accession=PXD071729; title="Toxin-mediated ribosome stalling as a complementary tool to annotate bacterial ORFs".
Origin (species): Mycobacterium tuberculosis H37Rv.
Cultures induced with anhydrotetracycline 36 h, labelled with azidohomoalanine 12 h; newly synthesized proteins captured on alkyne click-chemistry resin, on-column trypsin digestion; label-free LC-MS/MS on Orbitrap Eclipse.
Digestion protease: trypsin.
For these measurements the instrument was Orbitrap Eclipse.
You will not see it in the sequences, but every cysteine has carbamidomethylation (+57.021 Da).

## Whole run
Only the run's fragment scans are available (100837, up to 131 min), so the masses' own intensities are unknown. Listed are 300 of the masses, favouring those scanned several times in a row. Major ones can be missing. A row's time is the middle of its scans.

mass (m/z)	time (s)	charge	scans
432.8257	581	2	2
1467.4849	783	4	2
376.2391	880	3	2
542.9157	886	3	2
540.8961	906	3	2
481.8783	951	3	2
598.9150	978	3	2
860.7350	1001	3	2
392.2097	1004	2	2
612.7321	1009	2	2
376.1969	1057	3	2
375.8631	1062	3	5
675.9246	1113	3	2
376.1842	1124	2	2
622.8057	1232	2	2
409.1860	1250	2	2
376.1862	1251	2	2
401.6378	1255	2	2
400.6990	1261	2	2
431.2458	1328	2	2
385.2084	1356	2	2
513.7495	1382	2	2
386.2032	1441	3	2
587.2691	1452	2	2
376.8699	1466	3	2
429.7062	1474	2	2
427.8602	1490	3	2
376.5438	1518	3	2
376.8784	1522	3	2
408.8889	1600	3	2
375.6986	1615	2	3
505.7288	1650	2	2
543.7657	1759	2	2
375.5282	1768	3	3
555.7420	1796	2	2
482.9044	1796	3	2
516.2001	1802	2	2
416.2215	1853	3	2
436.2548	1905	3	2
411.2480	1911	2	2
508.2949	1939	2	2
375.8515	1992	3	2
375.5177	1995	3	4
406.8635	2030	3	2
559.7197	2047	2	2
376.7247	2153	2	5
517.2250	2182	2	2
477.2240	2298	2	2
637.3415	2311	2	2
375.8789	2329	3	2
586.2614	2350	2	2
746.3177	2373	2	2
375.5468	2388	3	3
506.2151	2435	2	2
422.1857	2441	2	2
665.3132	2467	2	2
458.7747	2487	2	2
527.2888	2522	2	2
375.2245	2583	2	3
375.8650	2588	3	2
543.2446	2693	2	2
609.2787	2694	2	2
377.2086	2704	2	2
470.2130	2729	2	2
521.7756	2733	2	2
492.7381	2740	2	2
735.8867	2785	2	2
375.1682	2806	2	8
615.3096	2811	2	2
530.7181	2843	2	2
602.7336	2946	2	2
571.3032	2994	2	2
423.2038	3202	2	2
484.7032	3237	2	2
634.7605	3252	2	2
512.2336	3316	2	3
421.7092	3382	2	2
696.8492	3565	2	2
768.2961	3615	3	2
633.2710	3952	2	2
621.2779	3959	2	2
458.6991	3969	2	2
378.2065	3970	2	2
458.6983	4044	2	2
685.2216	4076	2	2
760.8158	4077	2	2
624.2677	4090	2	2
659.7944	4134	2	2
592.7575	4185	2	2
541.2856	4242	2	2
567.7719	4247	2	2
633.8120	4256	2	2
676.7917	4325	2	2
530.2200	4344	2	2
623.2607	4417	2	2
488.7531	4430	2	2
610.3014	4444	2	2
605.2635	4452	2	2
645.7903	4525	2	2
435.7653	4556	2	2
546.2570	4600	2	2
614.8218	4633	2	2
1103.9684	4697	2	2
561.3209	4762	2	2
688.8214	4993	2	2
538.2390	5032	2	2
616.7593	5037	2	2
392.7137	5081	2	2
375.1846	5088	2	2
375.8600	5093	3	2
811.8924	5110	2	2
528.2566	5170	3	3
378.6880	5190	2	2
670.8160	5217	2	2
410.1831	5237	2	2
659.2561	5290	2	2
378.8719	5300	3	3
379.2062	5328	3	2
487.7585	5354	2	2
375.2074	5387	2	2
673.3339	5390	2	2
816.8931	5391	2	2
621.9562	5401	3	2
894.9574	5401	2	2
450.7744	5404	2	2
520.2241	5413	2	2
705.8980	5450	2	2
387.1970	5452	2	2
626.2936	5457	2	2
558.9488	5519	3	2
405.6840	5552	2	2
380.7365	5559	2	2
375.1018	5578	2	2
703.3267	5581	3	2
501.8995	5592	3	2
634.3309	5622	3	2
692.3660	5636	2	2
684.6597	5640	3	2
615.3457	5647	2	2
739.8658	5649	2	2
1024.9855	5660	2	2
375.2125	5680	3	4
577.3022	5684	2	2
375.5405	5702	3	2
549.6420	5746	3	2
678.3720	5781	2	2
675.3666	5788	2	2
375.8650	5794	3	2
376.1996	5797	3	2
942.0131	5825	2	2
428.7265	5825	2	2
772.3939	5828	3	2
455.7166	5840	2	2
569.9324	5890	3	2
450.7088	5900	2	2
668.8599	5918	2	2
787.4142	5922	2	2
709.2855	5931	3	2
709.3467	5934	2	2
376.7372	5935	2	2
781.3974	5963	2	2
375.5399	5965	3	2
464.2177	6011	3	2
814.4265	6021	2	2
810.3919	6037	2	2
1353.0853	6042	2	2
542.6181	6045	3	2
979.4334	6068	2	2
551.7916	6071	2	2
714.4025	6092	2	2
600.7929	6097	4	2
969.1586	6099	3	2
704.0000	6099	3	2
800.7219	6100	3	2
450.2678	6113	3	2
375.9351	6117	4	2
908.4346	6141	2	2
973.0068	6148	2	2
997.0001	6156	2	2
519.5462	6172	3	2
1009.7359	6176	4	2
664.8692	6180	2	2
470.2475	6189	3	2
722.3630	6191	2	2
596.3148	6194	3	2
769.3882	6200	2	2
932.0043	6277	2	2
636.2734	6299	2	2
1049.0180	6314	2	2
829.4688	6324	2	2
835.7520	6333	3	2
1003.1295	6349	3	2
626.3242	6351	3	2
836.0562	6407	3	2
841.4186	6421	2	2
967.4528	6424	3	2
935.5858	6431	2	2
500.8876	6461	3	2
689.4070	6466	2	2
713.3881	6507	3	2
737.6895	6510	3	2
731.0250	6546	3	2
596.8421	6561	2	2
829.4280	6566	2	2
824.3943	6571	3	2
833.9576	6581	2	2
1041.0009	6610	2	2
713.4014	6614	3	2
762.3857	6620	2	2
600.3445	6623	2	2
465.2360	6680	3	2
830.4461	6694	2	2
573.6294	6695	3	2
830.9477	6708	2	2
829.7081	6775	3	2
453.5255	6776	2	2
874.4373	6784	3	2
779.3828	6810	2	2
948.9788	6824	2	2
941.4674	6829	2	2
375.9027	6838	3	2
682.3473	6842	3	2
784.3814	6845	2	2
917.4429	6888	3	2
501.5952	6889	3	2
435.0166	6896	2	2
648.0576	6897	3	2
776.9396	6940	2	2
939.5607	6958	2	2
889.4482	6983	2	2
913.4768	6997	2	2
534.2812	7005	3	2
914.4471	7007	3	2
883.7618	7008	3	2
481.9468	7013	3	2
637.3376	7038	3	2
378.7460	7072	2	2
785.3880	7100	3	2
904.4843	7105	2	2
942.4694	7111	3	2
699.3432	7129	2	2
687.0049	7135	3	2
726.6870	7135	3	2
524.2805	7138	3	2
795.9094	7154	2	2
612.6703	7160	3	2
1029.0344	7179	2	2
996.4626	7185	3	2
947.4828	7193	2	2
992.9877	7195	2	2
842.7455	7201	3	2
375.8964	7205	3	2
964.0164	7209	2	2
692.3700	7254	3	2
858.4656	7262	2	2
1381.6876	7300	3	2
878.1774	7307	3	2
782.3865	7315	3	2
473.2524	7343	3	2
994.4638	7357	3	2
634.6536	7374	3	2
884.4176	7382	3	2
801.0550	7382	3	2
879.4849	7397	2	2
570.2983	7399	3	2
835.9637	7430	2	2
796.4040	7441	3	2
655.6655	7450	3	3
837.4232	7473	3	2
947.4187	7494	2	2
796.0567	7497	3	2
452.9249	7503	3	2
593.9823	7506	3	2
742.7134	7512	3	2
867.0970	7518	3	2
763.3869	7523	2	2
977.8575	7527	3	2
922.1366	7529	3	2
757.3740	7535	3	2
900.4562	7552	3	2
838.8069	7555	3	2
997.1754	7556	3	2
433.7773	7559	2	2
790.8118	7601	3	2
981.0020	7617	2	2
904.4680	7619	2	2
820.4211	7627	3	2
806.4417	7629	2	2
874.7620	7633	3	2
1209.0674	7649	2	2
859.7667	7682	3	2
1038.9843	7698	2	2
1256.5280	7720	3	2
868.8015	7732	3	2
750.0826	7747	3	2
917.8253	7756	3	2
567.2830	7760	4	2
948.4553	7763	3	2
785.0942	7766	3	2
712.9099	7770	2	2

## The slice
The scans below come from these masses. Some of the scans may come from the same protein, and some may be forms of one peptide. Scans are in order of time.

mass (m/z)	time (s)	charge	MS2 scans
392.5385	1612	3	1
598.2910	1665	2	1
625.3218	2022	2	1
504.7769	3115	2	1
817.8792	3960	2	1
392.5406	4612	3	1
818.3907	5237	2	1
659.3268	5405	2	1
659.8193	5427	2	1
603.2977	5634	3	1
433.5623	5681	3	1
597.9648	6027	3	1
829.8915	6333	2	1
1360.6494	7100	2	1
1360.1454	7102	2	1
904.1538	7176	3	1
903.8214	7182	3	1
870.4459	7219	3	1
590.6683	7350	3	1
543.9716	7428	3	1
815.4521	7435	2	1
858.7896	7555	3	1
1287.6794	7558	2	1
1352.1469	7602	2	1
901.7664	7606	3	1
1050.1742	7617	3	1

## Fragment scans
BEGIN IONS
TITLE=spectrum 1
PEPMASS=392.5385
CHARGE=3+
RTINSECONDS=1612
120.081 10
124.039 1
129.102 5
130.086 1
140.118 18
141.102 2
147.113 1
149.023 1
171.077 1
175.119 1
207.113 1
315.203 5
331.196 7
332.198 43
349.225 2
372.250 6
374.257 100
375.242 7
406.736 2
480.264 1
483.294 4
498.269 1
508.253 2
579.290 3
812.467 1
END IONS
Proposed peptides:
1) ESFGGSKPAPAK [fairly confident, 90%]
From: Translation initiation factor IF-2 (infB, P9WKK1)
Annotation:
Imm-F	120.081
y1-H2O	129.102
y3	315.203
y5	483.294
y9^2	406.736
y1	147.113
y1-NH3	130.086
y9	812.467
y10^2	480.264

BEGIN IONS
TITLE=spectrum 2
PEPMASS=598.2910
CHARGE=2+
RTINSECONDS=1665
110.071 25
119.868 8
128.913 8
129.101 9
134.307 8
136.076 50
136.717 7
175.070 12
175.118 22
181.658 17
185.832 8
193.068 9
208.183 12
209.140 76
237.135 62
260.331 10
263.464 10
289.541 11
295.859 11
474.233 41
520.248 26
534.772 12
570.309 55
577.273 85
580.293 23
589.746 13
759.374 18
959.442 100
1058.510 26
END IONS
Proposed peptides:
1) HVEAAVDSPDR [confident, 98%]
From: AAA+ ATPase domain-containing protein (Rv1204c, O05305)
Annotation:
y9	959.442
a2	209.140
b2	237.135
y4	474.233
y10	1058.510
Imm-H	110.071
y1	175.118
y7	759.374

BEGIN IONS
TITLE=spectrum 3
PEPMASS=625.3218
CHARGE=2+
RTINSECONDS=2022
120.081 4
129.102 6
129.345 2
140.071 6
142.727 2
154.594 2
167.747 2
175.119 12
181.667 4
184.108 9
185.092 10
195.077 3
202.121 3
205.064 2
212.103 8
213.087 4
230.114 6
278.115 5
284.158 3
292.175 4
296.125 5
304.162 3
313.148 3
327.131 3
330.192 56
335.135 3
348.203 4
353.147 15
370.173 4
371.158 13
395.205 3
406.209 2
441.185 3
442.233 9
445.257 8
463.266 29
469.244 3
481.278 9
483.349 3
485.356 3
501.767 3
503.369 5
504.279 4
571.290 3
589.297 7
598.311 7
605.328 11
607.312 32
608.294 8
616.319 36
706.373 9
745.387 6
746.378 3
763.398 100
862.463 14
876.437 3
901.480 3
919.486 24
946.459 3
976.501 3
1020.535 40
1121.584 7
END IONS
Proposed peptides:
1) QTTGVGTTTVER [confident, 99%]
From: Uncharacterized protein (Rv2336, P95232)
Annotation:
y7	763.398
y10	1020.535
p-H2O^2	616.319
y9	919.486
y8	862.463
b4-NH3	371.158
y1	175.119
y5	605.328
y6	706.373
b2-H2O	212.103
y11	1121.584
y7-H2O	745.387
b2	230.114
b2-NH3	213.087
y4	504.279
b4-H2O	370.173
y10-H2O^2	501.767
y9-H2O	901.480
a2	202.121
b5-H2O	469.244
y2	304.162
b3-H2O	313.148

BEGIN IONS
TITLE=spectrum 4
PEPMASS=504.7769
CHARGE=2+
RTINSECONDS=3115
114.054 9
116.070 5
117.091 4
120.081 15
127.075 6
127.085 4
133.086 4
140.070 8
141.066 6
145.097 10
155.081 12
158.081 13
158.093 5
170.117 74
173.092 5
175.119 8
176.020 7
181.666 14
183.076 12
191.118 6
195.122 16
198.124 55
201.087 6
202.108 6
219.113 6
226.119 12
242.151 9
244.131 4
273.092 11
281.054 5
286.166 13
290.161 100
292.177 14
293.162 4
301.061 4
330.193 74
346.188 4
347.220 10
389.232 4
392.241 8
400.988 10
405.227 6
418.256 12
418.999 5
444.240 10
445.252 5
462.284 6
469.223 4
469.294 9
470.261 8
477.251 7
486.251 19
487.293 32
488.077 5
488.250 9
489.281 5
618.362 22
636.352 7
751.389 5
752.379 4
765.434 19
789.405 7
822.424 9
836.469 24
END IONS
Proposed peptides:
1) ATAFLQTTR [confident, 99%]
From: AAA+ ATPase domain-containing protein (Rv1204c, O05305)
Annotation:
y7	836.469
y5	618.362
y6	765.434
Imm-F	120.081
b2-H2O	155.081
b3-H2O	226.119
a2	145.097
y4-NH3	488.250
y1	175.119
y1-NH3	158.093
b2	173.092
b3	244.131

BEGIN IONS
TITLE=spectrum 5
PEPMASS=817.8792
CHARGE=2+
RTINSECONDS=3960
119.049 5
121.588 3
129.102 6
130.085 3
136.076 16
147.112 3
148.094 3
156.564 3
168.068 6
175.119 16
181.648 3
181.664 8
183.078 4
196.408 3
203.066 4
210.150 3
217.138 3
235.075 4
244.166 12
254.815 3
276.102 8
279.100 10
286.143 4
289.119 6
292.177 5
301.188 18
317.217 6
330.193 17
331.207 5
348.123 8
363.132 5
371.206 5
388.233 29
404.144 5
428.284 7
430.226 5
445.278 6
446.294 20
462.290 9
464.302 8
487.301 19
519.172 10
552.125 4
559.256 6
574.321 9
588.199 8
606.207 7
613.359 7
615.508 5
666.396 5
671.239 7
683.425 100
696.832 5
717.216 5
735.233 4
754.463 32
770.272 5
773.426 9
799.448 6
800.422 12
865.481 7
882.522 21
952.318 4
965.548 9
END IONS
Proposed peptides:
1) (-17.03)-QEYDSM(+15.99)QAPVVGGVR [confident, 99%]
From: Translation initiation factor IF-2 (infB, P9WKK1)
Annotation:
y7	683.425
y8	754.463
y4	388.233
y9	882.522
y5	487.301
Imm-Y	136.076
y1	175.119
b4	519.172
internal YD	279.100
b5-H2O	588.199
internal M(+15.99)Q	276.102
b5	606.207
y9-NH3	865.481
y7-NH3	666.396
b3	404.144
y3	331.207
y4-NH3	371.206
internal SM(+15.99)	235.075
internal DS	203.066
b8	952.318
b6-H2O	735.233

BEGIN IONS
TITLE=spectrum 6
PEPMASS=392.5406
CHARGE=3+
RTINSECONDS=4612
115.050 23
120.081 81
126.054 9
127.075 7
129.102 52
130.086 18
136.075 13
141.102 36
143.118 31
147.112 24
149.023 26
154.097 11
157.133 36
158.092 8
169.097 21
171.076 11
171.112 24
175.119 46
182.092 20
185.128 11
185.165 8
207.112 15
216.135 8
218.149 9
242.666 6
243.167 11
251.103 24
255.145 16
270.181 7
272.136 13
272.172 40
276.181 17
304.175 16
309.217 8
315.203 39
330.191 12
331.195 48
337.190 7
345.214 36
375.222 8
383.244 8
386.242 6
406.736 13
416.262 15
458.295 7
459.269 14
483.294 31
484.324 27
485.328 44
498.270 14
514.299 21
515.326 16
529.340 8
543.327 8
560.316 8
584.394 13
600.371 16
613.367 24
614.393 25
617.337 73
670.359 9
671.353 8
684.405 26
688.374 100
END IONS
The same precursor as scan 1, but 50 min later. The peaks in common include that scan's y1, y3, y5 and y9^2.
Proposed peptides:
1) ESFGGSKPAPAK [confident, 99%]
From: Translation initiation factor IF-2 (infB, P9WKK1)
Annotation:
Imm-F	120.081
y1-H2O	129.102
y3	315.203
y5	483.294
y1	147.112
y1-NH3	130.086
y9^2	406.736
y2	218.149
y4	386.242

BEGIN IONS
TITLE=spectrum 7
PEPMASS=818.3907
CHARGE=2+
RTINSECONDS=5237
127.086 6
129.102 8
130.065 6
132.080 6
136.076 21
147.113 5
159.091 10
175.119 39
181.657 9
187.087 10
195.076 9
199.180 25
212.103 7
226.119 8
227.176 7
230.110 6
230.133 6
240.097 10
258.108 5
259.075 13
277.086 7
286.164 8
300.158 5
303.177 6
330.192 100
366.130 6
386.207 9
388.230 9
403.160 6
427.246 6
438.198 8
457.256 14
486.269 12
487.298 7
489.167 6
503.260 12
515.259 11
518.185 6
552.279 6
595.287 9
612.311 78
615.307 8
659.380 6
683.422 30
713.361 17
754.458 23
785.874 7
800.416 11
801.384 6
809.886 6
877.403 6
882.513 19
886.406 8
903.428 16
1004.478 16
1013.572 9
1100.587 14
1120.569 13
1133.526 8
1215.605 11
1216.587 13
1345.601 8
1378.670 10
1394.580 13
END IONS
Against scan 5, the neutral mass is about 1.02 Da heavier. Shared peaks include that scan's y1, y4, y5, y7, y8 and y9.
Proposed peptides:
1) QEYDSMQAPVVGGVR [confident, 99%]
From: Translation initiation factor IF-2 (infB, P9WKK1)
Annotation:
y1	175.119
y7	683.422
y8	754.458
Imm-Y	136.076
y9	882.513
y11	1100.587
y12	1215.605
b2-H2O	240.097
y13	1378.670
y4	388.230
y5	487.298
b4-H2O	518.185
b3-H2O	403.160
internal YDS	366.130
a2	230.110
p-NH3^2	809.886
b2	258.108

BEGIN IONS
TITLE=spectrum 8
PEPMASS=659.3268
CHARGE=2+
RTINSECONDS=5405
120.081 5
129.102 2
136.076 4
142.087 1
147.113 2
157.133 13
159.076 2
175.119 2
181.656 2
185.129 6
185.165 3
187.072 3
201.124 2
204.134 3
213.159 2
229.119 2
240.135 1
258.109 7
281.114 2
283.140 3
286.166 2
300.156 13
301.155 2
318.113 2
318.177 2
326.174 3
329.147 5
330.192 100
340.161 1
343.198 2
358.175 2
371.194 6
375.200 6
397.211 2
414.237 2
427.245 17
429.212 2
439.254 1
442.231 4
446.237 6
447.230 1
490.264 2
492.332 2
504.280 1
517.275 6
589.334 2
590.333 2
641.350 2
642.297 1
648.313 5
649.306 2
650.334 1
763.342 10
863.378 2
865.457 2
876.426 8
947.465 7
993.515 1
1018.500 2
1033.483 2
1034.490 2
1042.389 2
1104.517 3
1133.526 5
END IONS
Proposed peptides:
1) ALDAAIDMAAGNGK [confident, 99%]
From: Translation initiation factor IF-2 (infB, P9WKK1)
Annotation:
a2	157.133
b3	300.156
y8	763.342
y9	876.426
internal DAA	258.109
y10	947.465
b4	371.194
y4	375.200
b2	185.129
y6	517.275
y5	446.237
y7	648.313
y12	1133.526
b5	442.231
y2	204.134
y11	1018.500
y3-NH3	301.155
y3	318.177
y1-H2O	129.102
a5	414.237
a4	343.198
internal DMA	318.113
y5-NH3	429.212
y4-NH3	358.175
y1	147.113

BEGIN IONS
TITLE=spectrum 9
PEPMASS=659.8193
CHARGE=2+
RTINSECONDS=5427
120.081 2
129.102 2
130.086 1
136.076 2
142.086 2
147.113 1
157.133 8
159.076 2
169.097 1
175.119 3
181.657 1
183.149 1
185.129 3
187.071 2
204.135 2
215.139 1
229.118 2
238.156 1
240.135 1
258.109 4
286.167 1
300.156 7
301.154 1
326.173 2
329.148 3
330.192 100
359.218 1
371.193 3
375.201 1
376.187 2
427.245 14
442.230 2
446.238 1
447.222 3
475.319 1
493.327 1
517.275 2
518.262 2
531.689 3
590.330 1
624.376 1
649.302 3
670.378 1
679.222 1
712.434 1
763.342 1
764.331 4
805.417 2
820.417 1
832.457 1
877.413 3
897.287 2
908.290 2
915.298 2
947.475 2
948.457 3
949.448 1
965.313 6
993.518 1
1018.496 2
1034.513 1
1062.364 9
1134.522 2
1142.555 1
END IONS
Relative to scan 8, the neutral mass is about 0.98 Da heavier. Shared peaks include scan 8's b2, b3, b4, b5, y1 and y2. Shifted by that mass: that scan's y4 to 376.187, y5 to 447.222, y6 to 518.262, y7 to 649.302, y8 to 764.331.
Proposed peptides:
1) ALDAAIDMAAGN(+0.98)GK [tentative, 60%]
From: Translation initiation factor IF-2 (infB, P9WKK1), if the peptide is right
Annotation:
a2	157.133
b3	300.156
y8	764.331
y9	877.413
b2	185.129
b4	371.193
y5	447.222
y7	649.302
y10	948.457
y12	1134.522
y4	376.187
y2	204.135
y6	518.262
b5	442.230
y1-H2O	129.102
y1	147.113
y3-H2O	301.154
y1-NH3	130.086

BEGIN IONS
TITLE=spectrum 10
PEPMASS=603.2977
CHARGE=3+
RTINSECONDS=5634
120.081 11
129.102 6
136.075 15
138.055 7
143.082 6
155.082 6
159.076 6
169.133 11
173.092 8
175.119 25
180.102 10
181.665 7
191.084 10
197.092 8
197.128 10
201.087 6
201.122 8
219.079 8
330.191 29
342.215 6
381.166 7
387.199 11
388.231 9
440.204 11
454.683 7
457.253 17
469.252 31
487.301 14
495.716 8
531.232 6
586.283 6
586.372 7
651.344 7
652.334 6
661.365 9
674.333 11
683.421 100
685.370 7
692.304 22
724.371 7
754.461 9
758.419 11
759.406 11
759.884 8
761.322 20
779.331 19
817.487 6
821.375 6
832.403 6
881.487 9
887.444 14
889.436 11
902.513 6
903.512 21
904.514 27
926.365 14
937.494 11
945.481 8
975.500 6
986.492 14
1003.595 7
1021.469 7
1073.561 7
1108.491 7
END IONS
Relative to scan 7, this peptide measures about 172.10 Da heavier. The peaks in common include scan 7's y1, y4, y5, y7 and y8.
Proposed peptides:
1) RQEYDSM(+15.99)QAPVVGGVR [confident, 99%]
From: Translation initiation factor IF-2 (infB, P9WKK1)
Annotation:
y7	683.421
y1	175.119
b5	692.304
b6-H2O	761.322
b6	779.331
Imm-Y	136.075
y5	487.301
b7	926.365
y4	388.231
y8	754.461
y6	586.372
b7-H2O^2	454.683
b6-H2O^2	381.166
y7^2	342.215

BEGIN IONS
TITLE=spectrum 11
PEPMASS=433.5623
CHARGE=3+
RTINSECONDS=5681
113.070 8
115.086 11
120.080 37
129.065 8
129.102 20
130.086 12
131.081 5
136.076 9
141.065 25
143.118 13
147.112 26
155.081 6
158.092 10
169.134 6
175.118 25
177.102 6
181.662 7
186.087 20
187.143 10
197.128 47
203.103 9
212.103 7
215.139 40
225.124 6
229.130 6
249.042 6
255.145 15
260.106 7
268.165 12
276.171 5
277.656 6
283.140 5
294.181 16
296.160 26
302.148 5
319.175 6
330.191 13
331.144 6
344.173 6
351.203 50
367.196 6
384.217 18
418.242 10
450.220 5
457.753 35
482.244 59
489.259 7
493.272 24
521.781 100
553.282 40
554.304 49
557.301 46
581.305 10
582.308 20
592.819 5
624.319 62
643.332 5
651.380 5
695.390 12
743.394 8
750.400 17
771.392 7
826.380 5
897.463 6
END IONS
Proposed peptides:
1) GGAAGAFGRPGGAPR [confident, 99%]
From: Translation initiation factor IF-2 (infB, P9WKK1)
Annotation:
y11^2	521.781
y6	554.304
y12^2	557.301
Imm-F	120.080
y9^2	457.753
y1	175.118
y10^2	493.272
b3	186.087
y8^2	384.217
y8-NH3	750.400
y2-NH3	255.145
a3	158.092
internal PGG	212.103
y9-NH3	897.463
y5^2	229.130
y6^2	277.656
internal PGGA	283.140
y13^2	592.819
Another precursor seems to contribute: ELAAMGFK, 2+, precursor 433.73. Ions: y1 147.112, y2 294.181, y3 351.203, y4 482.244, y5 553.282, y6 624.319

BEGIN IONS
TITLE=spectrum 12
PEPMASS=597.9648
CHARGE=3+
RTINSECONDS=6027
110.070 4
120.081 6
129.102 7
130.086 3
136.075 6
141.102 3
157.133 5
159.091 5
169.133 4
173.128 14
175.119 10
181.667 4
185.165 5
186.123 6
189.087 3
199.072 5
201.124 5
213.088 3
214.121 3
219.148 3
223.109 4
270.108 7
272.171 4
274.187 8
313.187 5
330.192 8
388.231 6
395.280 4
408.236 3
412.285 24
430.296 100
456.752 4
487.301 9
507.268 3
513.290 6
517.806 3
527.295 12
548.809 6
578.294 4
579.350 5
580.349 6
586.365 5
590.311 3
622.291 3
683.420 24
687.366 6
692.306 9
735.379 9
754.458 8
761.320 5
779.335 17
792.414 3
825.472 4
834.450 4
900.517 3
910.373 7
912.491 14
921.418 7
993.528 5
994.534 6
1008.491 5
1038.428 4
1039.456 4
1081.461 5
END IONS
Compared with scan 10, the neutral mass is about 16.00 Da lighter. Shared peaks include that scan's b5, b6, y1, y4, y5, y6, y7 and y8. Moved by the same mass: that scan's b7 to 910.373.
Proposed peptides:
1) RQEYDSMQAPVVGGVR [confident, 99%]
From: Translation initiation factor IF-2 (infB, P9WKK1)
Annotation:
y7	683.420
b6	779.335
y1	175.119
y5	487.301
b5	692.306
y2	274.187
y8	754.458
b7	910.373
y4	388.231
Imm-Y	136.075
y6	586.365
internal VVGG	313.187
b6-H2O	761.320
b8	1038.428
internal VGG	214.121
Another precursor seems to contribute: GGESGSPSTSLVLDQFGR, 3+, precursor 598.63. Ions: y4 507.268, y5 622.291, y6 735.379, y7 834.450

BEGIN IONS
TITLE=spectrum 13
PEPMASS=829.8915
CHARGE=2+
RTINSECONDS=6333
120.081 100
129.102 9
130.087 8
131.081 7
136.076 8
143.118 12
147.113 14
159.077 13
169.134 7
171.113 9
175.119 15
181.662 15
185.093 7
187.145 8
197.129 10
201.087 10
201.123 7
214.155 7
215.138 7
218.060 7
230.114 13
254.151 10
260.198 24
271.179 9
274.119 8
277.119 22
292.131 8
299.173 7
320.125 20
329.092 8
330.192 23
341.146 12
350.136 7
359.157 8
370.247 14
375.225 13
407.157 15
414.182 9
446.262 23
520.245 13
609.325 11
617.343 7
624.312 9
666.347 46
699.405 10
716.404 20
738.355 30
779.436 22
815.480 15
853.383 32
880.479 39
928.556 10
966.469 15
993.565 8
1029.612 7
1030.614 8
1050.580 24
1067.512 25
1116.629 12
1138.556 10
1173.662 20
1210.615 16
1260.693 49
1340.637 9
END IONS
Proposed peptides:
1) DGFECGLTLGYADIK [confident, 99%]
From: Translation initiation factor IF-2 (infB, P9WKK1)
Annotation:
Imm-F	120.081
y6	666.347
y8	880.479
y10	1050.580
y2	260.198
y4	446.262
y7	779.436
b3	320.125
y11	1210.615
internal GYAD	407.157
y1	147.113
y3	375.225
y5	609.325
y1-H2O	129.102
y1-NH3	130.087
Imm-Y	136.076
a3	292.131
y9	993.565
internal YAD	350.136
Another precursor seems to contribute: GLAGVSGSTLVVNLAGSR, 2+, precursor 829.47. Ions: b2 171.113, y1 175.119, b4 299.173, y6 617.343, y7 716.404, y8 815.480, y9 928.556, y10 1029.612, y12 1173.662, y13 1260.693

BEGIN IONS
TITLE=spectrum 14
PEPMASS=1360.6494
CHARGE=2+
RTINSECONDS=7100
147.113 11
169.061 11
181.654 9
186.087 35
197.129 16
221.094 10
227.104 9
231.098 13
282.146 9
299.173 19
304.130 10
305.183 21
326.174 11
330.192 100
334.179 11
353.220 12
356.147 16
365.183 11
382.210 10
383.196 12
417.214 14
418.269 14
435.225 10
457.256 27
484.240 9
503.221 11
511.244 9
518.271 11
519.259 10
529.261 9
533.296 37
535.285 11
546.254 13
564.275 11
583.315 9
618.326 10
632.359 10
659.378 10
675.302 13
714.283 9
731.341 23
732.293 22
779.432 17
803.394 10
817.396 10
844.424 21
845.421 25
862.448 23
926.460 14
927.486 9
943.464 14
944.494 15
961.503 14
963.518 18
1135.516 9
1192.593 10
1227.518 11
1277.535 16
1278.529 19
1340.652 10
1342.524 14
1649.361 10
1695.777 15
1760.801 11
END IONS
Proposed peptides:
1) GQLTEYGLVPEEFGGDTM(+15.99)FVDISAK with an M+1 precursor [confident, 99%]
From: Translation initiation factor IF-2 (infB, P9WKK1)
Annotation:
y5	533.296
b2	186.087
b8-NH3	845.421
b7-H2O	731.341
b8	862.448
y3	305.183
b8-H2O	844.424
b3	299.173
y9-CH4SO	963.518
y7	779.432
internal PEE	356.147
y4	418.269
b9	961.503
y8	926.460
b6-NH3	675.302
b4-NH3	383.196
internal VPE	326.174
y1	147.113
b2-NH3	169.061
internal YGL	334.179
y6	632.359
y12-CH4SO	1192.593
b4-H2O	382.210
b3-NH3	282.146
b5	529.261
b5-H2O	511.244

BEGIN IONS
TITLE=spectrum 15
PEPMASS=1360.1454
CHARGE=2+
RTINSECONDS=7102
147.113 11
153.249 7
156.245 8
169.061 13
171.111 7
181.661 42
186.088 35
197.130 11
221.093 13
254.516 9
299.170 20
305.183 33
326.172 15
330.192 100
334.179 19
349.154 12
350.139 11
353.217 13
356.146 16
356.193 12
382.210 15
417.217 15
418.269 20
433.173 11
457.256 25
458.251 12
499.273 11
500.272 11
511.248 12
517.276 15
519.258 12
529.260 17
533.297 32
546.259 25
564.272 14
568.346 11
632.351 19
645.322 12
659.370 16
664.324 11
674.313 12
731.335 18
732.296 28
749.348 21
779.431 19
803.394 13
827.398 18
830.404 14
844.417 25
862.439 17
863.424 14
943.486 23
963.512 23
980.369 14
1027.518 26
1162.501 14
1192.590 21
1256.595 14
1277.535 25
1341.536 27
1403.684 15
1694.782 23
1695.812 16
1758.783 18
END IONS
Proposed peptides:
1) GQLTEYGLVPEEFGGDTM(+15.99)FVDISAK [confident, 99%]
From: Translation initiation factor IF-2 (infB, P9WKK1)
Annotation:
b2	186.088
y3	305.183
y5	533.297
y9	1027.518
b8-H2O	844.417
y9-CH4SO	963.512
b9-H2O	943.486
b7	749.348
y12-CH4SO	1192.590
b3	299.170
y4	418.269
y6	632.351
internal YGL	334.179
y7	779.431
b7-H2O	731.335
y16	1758.783
b8	862.439
b5	529.260
internal PEE	356.146
internal VPE	326.172
b4-H2O	382.210
y12	1256.595
b2-NH3	169.061
b5-H2O	511.248
b6-H2O	674.313
y1	147.113

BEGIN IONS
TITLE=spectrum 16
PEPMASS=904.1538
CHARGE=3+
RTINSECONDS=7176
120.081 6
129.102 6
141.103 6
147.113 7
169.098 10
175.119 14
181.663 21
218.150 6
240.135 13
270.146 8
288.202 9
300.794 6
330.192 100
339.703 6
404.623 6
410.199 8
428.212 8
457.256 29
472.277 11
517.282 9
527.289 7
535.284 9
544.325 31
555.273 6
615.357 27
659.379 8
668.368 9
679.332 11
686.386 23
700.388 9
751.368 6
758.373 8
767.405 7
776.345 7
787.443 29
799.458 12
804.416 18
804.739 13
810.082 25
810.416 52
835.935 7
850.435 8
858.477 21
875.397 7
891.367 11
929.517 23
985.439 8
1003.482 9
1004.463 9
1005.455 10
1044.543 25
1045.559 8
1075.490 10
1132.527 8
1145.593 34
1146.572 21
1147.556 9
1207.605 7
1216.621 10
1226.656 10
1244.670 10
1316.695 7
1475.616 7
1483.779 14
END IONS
Proposed peptides:
1) LSSLAIDVPASATPAAVTDAATAAGQALR with an M+1 precursor [confident, 99%]
From: AAA+ ATPase domain-containing protein (Rv1204c, O05305)
Annotation:
y12	1145.593
y5	544.325
y8	787.443
y6	615.357
y11	1044.543
y7	686.386
y10	929.517
y9	858.477
y16	1483.779
y1	175.119
internal PAA	240.135
b8	799.458
b5	472.277
b13	1226.656
y13	1244.670
y2	288.202
b7	700.388
internal PASAT	428.212
b3-H2O	270.146
y5-NH3	527.289
internal PAAVTD	555.273

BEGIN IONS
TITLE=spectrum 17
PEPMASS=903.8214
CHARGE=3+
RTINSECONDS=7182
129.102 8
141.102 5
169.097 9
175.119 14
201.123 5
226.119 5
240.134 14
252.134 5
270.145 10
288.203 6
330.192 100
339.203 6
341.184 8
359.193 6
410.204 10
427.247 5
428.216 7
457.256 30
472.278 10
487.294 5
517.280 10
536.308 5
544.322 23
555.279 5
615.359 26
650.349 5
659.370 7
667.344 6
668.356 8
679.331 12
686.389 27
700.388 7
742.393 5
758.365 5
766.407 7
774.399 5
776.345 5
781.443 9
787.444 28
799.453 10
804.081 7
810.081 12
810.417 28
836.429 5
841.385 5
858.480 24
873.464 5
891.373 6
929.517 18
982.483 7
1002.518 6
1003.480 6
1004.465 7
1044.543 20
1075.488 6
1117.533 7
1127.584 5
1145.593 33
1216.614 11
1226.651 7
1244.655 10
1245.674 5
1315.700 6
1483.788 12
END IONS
Proposed peptides:
1) LSSLAIDVPASATPAAVTDAATAAGQALR [confident, 98%]
From: AAA+ ATPase domain-containing protein (Rv1204c, O05305)
Annotation:
y12	1145.593
y8	787.444
y7	686.389
y6	615.359
y9	858.480
y5	544.322
y11	1044.543
y10	929.517
internal PAA	240.134
y1	175.119
y16	1483.788
y13	1244.655
b3-H2O	270.145
b5	472.278
b8	799.453
internal PA	169.097
b8-H2O	781.443
internal ATPA	341.184
internal PASAT	428.216
b7	700.388
b13	1226.651
y2	288.203
internal SSLA	359.193
y14	1315.700
internal PAAV	339.203
b2	201.123
y12-H2O	1127.584
internal PAAVTD	555.279
y4	487.294
internal PA-CO	141.102
y16^2	742.393

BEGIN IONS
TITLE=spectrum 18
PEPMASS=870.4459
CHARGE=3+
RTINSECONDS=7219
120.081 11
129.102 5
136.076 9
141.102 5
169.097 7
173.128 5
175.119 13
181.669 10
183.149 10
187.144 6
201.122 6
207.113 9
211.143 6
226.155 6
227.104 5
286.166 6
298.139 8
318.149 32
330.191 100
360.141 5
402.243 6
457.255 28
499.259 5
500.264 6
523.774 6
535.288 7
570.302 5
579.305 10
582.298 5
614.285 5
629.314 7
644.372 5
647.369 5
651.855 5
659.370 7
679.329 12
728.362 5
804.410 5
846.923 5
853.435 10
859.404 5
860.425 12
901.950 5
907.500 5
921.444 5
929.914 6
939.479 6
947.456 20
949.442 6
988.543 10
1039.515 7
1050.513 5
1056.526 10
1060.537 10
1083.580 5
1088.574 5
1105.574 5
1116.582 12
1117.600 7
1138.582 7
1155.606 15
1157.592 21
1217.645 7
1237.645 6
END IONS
Proposed peptides:
1) ETEVIYLHAVPAEPLSGSQGEGGLR [fairly confident, 90%]
From: Uncharacterized protein (Rv2336, P95232)
Annotation:
y12	1157.592
y10	947.456
b10	1155.606
y1	175.119
y22-H2O^2	1116.582
y9	860.425
b9	1056.526
y12^2	579.305
y11	1060.537
Imm-Y	136.076
internal PAE	298.139
y4	402.243
b3	360.141
y17-NH3^2	804.410
y6-H2O	570.302

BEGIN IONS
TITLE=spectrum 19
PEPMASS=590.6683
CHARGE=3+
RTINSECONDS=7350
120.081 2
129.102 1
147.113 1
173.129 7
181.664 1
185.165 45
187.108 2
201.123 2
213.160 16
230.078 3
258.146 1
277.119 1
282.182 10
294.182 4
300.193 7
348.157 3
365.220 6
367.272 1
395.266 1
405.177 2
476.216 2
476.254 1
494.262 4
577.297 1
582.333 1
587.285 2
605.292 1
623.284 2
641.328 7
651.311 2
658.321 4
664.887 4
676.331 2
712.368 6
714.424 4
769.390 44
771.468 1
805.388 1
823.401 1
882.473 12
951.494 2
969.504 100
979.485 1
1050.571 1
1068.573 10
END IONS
Proposed peptides:
1) DNIVVAENLSIASLRR [tentative, 45%]
2) VSSGDLDAIVVARAGLAR [doubtful, 10%]
More than one peptide fits the precursor and some of the fragments.
From: Translation initiation factor IF-2 (infB, P9WKK1), if the peptide is right
Annotation (first sequence):
y12^2	664.887
y13^2	714.424
b2	230.078
b9-NH3	951.494
Another precursor seems to contribute: IVSIGAFEAFK, 2+, precursor 591.33. Ions: y1 147.113, b2 213.160, y2 294.182, b3 300.193, y3 365.220, y4 494.262, y5 641.328, y6 712.368, y7 769.390, y8 882.473, y9 969.504, y10 1068.573

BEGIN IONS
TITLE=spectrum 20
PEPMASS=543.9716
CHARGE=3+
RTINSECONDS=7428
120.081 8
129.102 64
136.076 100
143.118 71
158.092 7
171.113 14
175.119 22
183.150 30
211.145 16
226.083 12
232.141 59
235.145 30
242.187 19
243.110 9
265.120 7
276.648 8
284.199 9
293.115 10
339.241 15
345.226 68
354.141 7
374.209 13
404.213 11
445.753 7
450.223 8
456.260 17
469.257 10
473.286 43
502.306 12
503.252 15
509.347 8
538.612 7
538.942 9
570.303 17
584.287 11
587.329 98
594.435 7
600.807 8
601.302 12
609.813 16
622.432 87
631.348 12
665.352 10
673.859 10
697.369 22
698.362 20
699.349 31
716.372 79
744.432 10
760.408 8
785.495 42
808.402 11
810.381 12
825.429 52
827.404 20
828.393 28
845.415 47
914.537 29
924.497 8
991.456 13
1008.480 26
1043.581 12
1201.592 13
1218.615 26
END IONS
Proposed peptides:
1) GLLKPIYEENQLGR [confident, 99%]
From: Translation initiation factor IF-2 (infB, P9WKK1)
Annotation:
Imm-Y	136.076
y5	587.329
b6	622.432
y6	716.372
a2	143.118
y3	345.226
y2	232.141
y7	845.415
y4	473.286
b7	785.495
y6-NH3	699.349
internal PI-CO	183.150
b8	914.537
y7-NH3	828.393
y10	1218.615
y8	1008.480
y1	175.119
y7-H2O	827.404
y6-H2O	698.362
internal LK	242.187
y4-NH3	456.260
y5-NH3	570.303
internal PI	211.145
y10^2	609.813
internal LKP	339.241
internal PIYE	503.252
b2	171.113
y10-NH3	1201.592
internal PIY	374.209
y8-NH3	991.456
b9	1043.581
y10-NH3^2	601.302
internal KPIY	502.306
y11-NH3^2	665.352
internal YE	293.115
y11^2	673.859
b3	284.199
internal NQ	243.110
b5	509.347
y10-H2O^2	600.807
internal YE-CO	265.120
y1-NH3	158.092
a6	594.435
Another precursor seems to contribute: YVQLDFFR, 2+, precursor 544.28. Ions: y3 469.257, y4 584.287, y5 697.369, y6 825.429, y7 924.497

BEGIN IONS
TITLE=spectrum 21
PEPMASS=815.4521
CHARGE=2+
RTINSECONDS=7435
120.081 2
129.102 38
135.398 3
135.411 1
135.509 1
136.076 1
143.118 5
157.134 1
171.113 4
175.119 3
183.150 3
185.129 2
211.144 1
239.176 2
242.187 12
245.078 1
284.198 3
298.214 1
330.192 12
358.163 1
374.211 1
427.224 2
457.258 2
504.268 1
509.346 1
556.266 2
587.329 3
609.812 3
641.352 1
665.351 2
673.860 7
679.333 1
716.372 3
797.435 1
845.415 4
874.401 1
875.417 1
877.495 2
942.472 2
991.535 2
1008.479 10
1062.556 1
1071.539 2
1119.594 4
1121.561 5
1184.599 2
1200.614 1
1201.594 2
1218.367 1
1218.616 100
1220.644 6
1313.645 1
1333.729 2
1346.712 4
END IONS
The same neutral mass as scan 20, in a different charge state and at about the same time. Recurring here: that scan's y1, y5, y6, y7, y8, y10, y10^2 and y11^2.
Proposed peptides:
1) GLLKPIYEENQLGR [confident, 99%]
From: Translation initiation factor IF-2 (infB, P9WKK1)
Annotation:
y10	1218.616
internal LK	242.187
y8	1008.479
y11^2	673.860
y9	1121.561
a2	143.118
b2	171.113
y11	1346.712
y7	845.415
y10^2	609.812
internal PI-CO	183.150
y6	716.372
y5	587.329
b3	284.198
y1	175.119
y10-NH3	1201.594
y11-NH3^2	665.351
internal PI	211.144
b5	509.346
Imm-Y	136.076
y10-H2O	1200.614
internal PIY	374.211

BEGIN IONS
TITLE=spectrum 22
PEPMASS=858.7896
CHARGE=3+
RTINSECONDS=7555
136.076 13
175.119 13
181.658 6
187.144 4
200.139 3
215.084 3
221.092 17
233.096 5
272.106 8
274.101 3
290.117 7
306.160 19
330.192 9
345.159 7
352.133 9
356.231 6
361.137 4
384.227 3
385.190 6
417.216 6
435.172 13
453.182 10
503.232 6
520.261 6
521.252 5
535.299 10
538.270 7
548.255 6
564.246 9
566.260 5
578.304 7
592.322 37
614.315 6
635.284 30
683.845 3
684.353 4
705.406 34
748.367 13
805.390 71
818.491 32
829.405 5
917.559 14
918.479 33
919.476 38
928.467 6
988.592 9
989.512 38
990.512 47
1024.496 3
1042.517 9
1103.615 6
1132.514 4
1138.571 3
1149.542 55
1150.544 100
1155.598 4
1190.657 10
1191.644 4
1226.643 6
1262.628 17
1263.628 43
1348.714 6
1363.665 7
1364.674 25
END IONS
Proposed peptides:
1) GVGGITETNVNLASASDAVIIGFNVR [confident, 99%]
From: Translation initiation factor IF-2 (infB, P9WKK1)
Annotation:
y5	592.322
y6	705.406
y7	818.491
y8	917.559
y1	175.119
y11	1190.657
y4	535.299
b11	1042.517
y9	988.592
y13	1348.714
b10	928.467
y10	1103.615
a5	356.231
b13	1226.643
b7	614.315
b9	829.405
b12	1155.598
internal SASD	361.137
b11-H2O	1024.496
b12-NH3	1138.571
b5	384.227
Another precursor seems to contribute: YGMTLCALGIAEEMR, 2+, precursor 857.90. Ions: b2 221.092, y2 306.160, b3 352.133, b4 453.182, y4 564.246, y5 635.284, y6 748.367, y7 805.390, y8 918.479, y9 989.512, y10 1149.542, y11 1262.628, y12 1363.665

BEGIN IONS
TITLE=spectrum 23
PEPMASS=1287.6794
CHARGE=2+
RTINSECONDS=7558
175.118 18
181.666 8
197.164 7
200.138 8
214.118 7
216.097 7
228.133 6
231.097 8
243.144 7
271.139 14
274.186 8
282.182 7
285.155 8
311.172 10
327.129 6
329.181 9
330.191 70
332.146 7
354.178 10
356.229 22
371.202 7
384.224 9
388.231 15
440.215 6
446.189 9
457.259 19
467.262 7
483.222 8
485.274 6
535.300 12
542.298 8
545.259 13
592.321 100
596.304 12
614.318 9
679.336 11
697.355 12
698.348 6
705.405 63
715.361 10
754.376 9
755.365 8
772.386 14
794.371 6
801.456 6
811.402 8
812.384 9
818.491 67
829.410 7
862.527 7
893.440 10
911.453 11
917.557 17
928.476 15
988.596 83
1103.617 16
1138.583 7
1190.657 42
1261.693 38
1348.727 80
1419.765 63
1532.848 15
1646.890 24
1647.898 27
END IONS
Same neutral mass as scan 22, in a different charge state and at about the same time. Recurring here: that scan's y5, y6, y7, y8, y9, y10, y11 and y13.
Proposed peptides:
1) GVGGITETNVNLASASDAVIIGFNVR [confident, 99%]
From: Translation initiation factor IF-2 (infB, P9WKK1)
Annotation:
y5	592.321
y9	988.596
y13	1348.727
y7	818.491
y14	1419.765
y6	705.405
y11	1190.657
y12	1261.693
y16 isotope	1647.898
y16	1646.890
a5	356.229
y1	175.118
y8	917.557
y10	1103.617
y15	1532.848
y3	388.231
b10	928.476
b4	271.139
b8-H2O	697.355
b7-H2O	596.304
y4	535.300
b10-NH3	911.453
b8	715.361
internal GGIT	329.181
b7	614.318
internal TETN	446.189
b5	384.224
b9-NH3	812.384
internal TE	231.097
y2	274.186
b9-H2O	811.402
internal NL-CO	200.138
b9	829.410
b3	214.118
b6-H2O	467.262
internal TN	216.097
a4	243.144
b12-NH3	1138.583
y3-NH3	371.202
internal TET	332.146
b6	485.274
y7-NH3	801.456
internal NL	228.133

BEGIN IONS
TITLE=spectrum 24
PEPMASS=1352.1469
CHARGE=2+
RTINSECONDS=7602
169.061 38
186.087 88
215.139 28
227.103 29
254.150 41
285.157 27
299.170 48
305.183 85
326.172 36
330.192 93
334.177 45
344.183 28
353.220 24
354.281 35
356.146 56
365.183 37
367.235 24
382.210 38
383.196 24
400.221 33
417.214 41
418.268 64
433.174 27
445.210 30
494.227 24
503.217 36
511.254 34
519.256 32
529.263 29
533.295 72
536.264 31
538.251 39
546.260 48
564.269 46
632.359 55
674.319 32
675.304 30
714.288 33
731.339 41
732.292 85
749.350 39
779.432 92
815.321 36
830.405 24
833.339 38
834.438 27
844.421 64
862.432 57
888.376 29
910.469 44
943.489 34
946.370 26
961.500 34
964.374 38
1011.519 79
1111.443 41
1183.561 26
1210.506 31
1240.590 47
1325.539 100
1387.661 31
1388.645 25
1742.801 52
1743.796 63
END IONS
Relative to scan 15, the neutral mass is about 16.00 Da lighter. The peaks in common include scan 15's b5, b7, b8, y3, y4, y5, y6 and y7. Moved by the same mass: scan 15's y9 to 1011.519, y12 to 1240.590, y16 to 1742.801.
Proposed peptides:
1) GQLTEYGLVPEEFGGDTMFVDISAK [confident, 99%]
From: Translation initiation factor IF-2 (infB, P9WKK1)
Annotation:
y7	779.432
b2	186.087
y3	305.183
y9	1011.519
y5	533.295
y4	418.268
b8-H2O	844.421
y16 isotope	1743.796
b8	862.432
internal PEE	356.146
y6	632.359
y16	1742.801
b3	299.170
y12	1240.590
internal YGL	334.177
y8	910.469
b7-H2O	731.339
b7	749.350
b2-NH3	169.061
b4-H2O	382.210
internal PEEF	503.217
internal VPE	326.172
b9-H2O	943.489
b9	961.500
b5-H2O	511.254
b4	400.221
b6-H2O	674.319
y13	1387.661
b6-NH3	675.304
internal PE	227.103
b5	529.263
internal LTE	344.183
internal LT	215.139
a8	834.438
y11	1183.561
internal GLVP	367.235
b4-NH3	383.196

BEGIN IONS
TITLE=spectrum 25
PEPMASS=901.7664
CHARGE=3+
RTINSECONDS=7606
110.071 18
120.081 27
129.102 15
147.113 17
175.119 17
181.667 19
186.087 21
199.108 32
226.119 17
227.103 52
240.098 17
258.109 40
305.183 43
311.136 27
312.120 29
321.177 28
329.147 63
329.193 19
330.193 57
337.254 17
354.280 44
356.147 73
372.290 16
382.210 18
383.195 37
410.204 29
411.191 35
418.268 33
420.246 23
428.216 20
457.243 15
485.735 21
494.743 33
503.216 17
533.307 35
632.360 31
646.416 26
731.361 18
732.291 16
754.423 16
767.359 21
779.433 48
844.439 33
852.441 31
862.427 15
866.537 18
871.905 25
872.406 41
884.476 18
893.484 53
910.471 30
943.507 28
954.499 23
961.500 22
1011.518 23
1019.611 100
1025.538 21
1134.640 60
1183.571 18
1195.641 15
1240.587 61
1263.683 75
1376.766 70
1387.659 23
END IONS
The same neutral mass as scan 24, in a different charge state and at about the same time. Shared peaks include scan 24's y4, y6, y7, y8, y9, y11, y12 and y13.
Proposed peptides:
1) GQLTEYGLVPEEFGGDTMFVDISAK [confident, 99%]
From: Translation initiation factor IF-2 (infB, P9WKK1)
Annotation:
internal PEE	356.147
y12	1240.587
y7	779.433
y3	305.183
y16^2 isotope	872.406
b4-NH3	383.195
y4	418.268
y6	632.360
y8	910.471
Imm-F	120.081
y16^2	871.905
y9	1011.518
y13	1387.659
b9	961.500
b2	186.087
b4-H2O	382.210
y11	1183.571
y1	147.113
internal PEEF	503.216
b8	862.427
y1-H2O	129.102
Another precursor seems to contribute: QEAVLEDPYILLVSSK, 2+, precursor 902.49. Ions: b2 258.109, y3 321.177, b3 329.147, y4 420.246, b4 428.216, y6 646.416, y9 1019.611, y10 1134.640, y11 1263.683, y12 1376.766

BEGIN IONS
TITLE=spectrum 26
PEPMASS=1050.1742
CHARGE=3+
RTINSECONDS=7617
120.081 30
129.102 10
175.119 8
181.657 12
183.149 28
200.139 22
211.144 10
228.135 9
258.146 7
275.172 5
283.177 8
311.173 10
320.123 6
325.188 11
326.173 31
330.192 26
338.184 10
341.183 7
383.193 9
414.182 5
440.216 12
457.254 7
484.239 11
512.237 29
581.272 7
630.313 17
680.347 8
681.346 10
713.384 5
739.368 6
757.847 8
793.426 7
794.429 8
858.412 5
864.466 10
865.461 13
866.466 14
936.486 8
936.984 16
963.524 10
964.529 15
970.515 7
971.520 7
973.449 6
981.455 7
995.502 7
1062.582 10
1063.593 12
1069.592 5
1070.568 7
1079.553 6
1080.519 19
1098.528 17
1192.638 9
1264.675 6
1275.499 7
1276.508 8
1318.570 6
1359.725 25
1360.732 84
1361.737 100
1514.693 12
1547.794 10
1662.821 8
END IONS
Proposed peptides:
1) DGFECGLTLGYADIKEGDVIESYELVQK [tentative, 60%]
From: Translation initiation factor IF-2 (infB, P9WKK1), if the peptide is right
Annotation:
Imm-F	120.081
y7	866.466
y12-H2O^2	681.346
y1-H2O	129.102
y2-NH3	258.146
y8	995.502
b3	320.123
y2	275.172
Another precursor seems to contribute: NLPIDGEPAEVVALVNEYR, 2+, precursor 1049.55. Ions: y1 175.119, b2 228.135, b3 325.188, y2 338.184, y4 581.272, y8 963.524, y12 1359.725

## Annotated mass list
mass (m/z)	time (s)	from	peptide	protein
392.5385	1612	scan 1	ESFGGSKPAPAK	infB
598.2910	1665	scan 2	HVEAAVDSPDR	AAA+ ATPase domain-containing protein (O05305)
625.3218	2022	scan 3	QTTGVGTTTVER	Uncharacterized protein (P95232)
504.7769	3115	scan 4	ATAFLQTTR	AAA+ ATPase domain-containing protein (O05305)
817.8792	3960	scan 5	(-17.03)-QEYDSM(+15.99)QAPVVGGVR	infB
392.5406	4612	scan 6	ESFGGSKPAPAK	infB
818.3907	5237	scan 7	QEYDSMQAPVVGGVR	infB
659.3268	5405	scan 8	ALDAAIDMAAGNGK	infB
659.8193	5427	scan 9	ALDAAIDMAAGN(+0.98)GK (uncertain)	infB, if the peptide is right
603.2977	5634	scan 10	RQEYDSM(+15.99)QAPVVGGVR	infB
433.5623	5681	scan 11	GGAAGAFGRPGGAPR	infB
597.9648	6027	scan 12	RQEYDSMQAPVVGGVR	infB
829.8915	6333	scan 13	DGFECGLTLGYADIK	infB
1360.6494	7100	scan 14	GQLTEYGLVPEEFGGDTM(+15.99)FVDISAK with an M+1 precursor	infB
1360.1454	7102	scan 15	GQLTEYGLVPEEFGGDTM(+15.99)FVDISAK	infB
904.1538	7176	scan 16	LSSLAIDVPASATPAAVTDAATAAGQALR with an M+1 precursor	AAA+ ATPase domain-containing protein (O05305)
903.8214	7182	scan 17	LSSLAIDVPASATPAAVTDAATAAGQALR	AAA+ ATPase domain-containing protein (O05305)
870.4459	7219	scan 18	ETEVIYLHAVPAEPLSGSQGEGGLR	Uncharacterized protein (P95232)
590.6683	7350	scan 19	DNIVVAENLSIASLRR (only a guess)	infB, if the peptide is right
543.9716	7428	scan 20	GLLKPIYEENQLGR	infB
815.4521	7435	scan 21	GLLKPIYEENQLGR	infB
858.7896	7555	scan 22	GVGGITETNVNLASASDAVIIGFNVR	infB
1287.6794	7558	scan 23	GVGGITETNVNLASASDAVIIGFNVR	infB
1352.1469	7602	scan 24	GQLTEYGLVPEEFGGDTMFVDISAK	infB
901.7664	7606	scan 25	GQLTEYGLVPEEFGGDTMFVDISAK	infB
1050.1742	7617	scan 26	DGFECGLTLGYADIKEGDVIESYELVQK (uncertain)	infB, if the peptide is right

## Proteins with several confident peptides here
- Scans 1, 5, 6, 7, 8, 10, 11, 12, 13, 14, 15, 20, 21, 22, 23, 24 and 25: 9 peptides of Translation initiation factor IF-2 (infB, P9WKK1). These scans cover residues 50-61, 78-91, 261-275, 285-300, 523-547, 736-761, 796-809 and 870-884 of its 900 residues. Scans 9, 19 and 26 may belong here too.
- Scans 2, 4, 16 and 17: 3 peptides of AAA+ ATPase domain-containing protein (Rv1204c, O05305). These scans cover residues 6-16, 333-361 and 439-447 of its 562 residues.
- Scans 3 and 18: 2 peptides of Uncharacterized protein (Rv2336, P95232). These scans cover residues 23-34 and 116-140 of its 322 residues.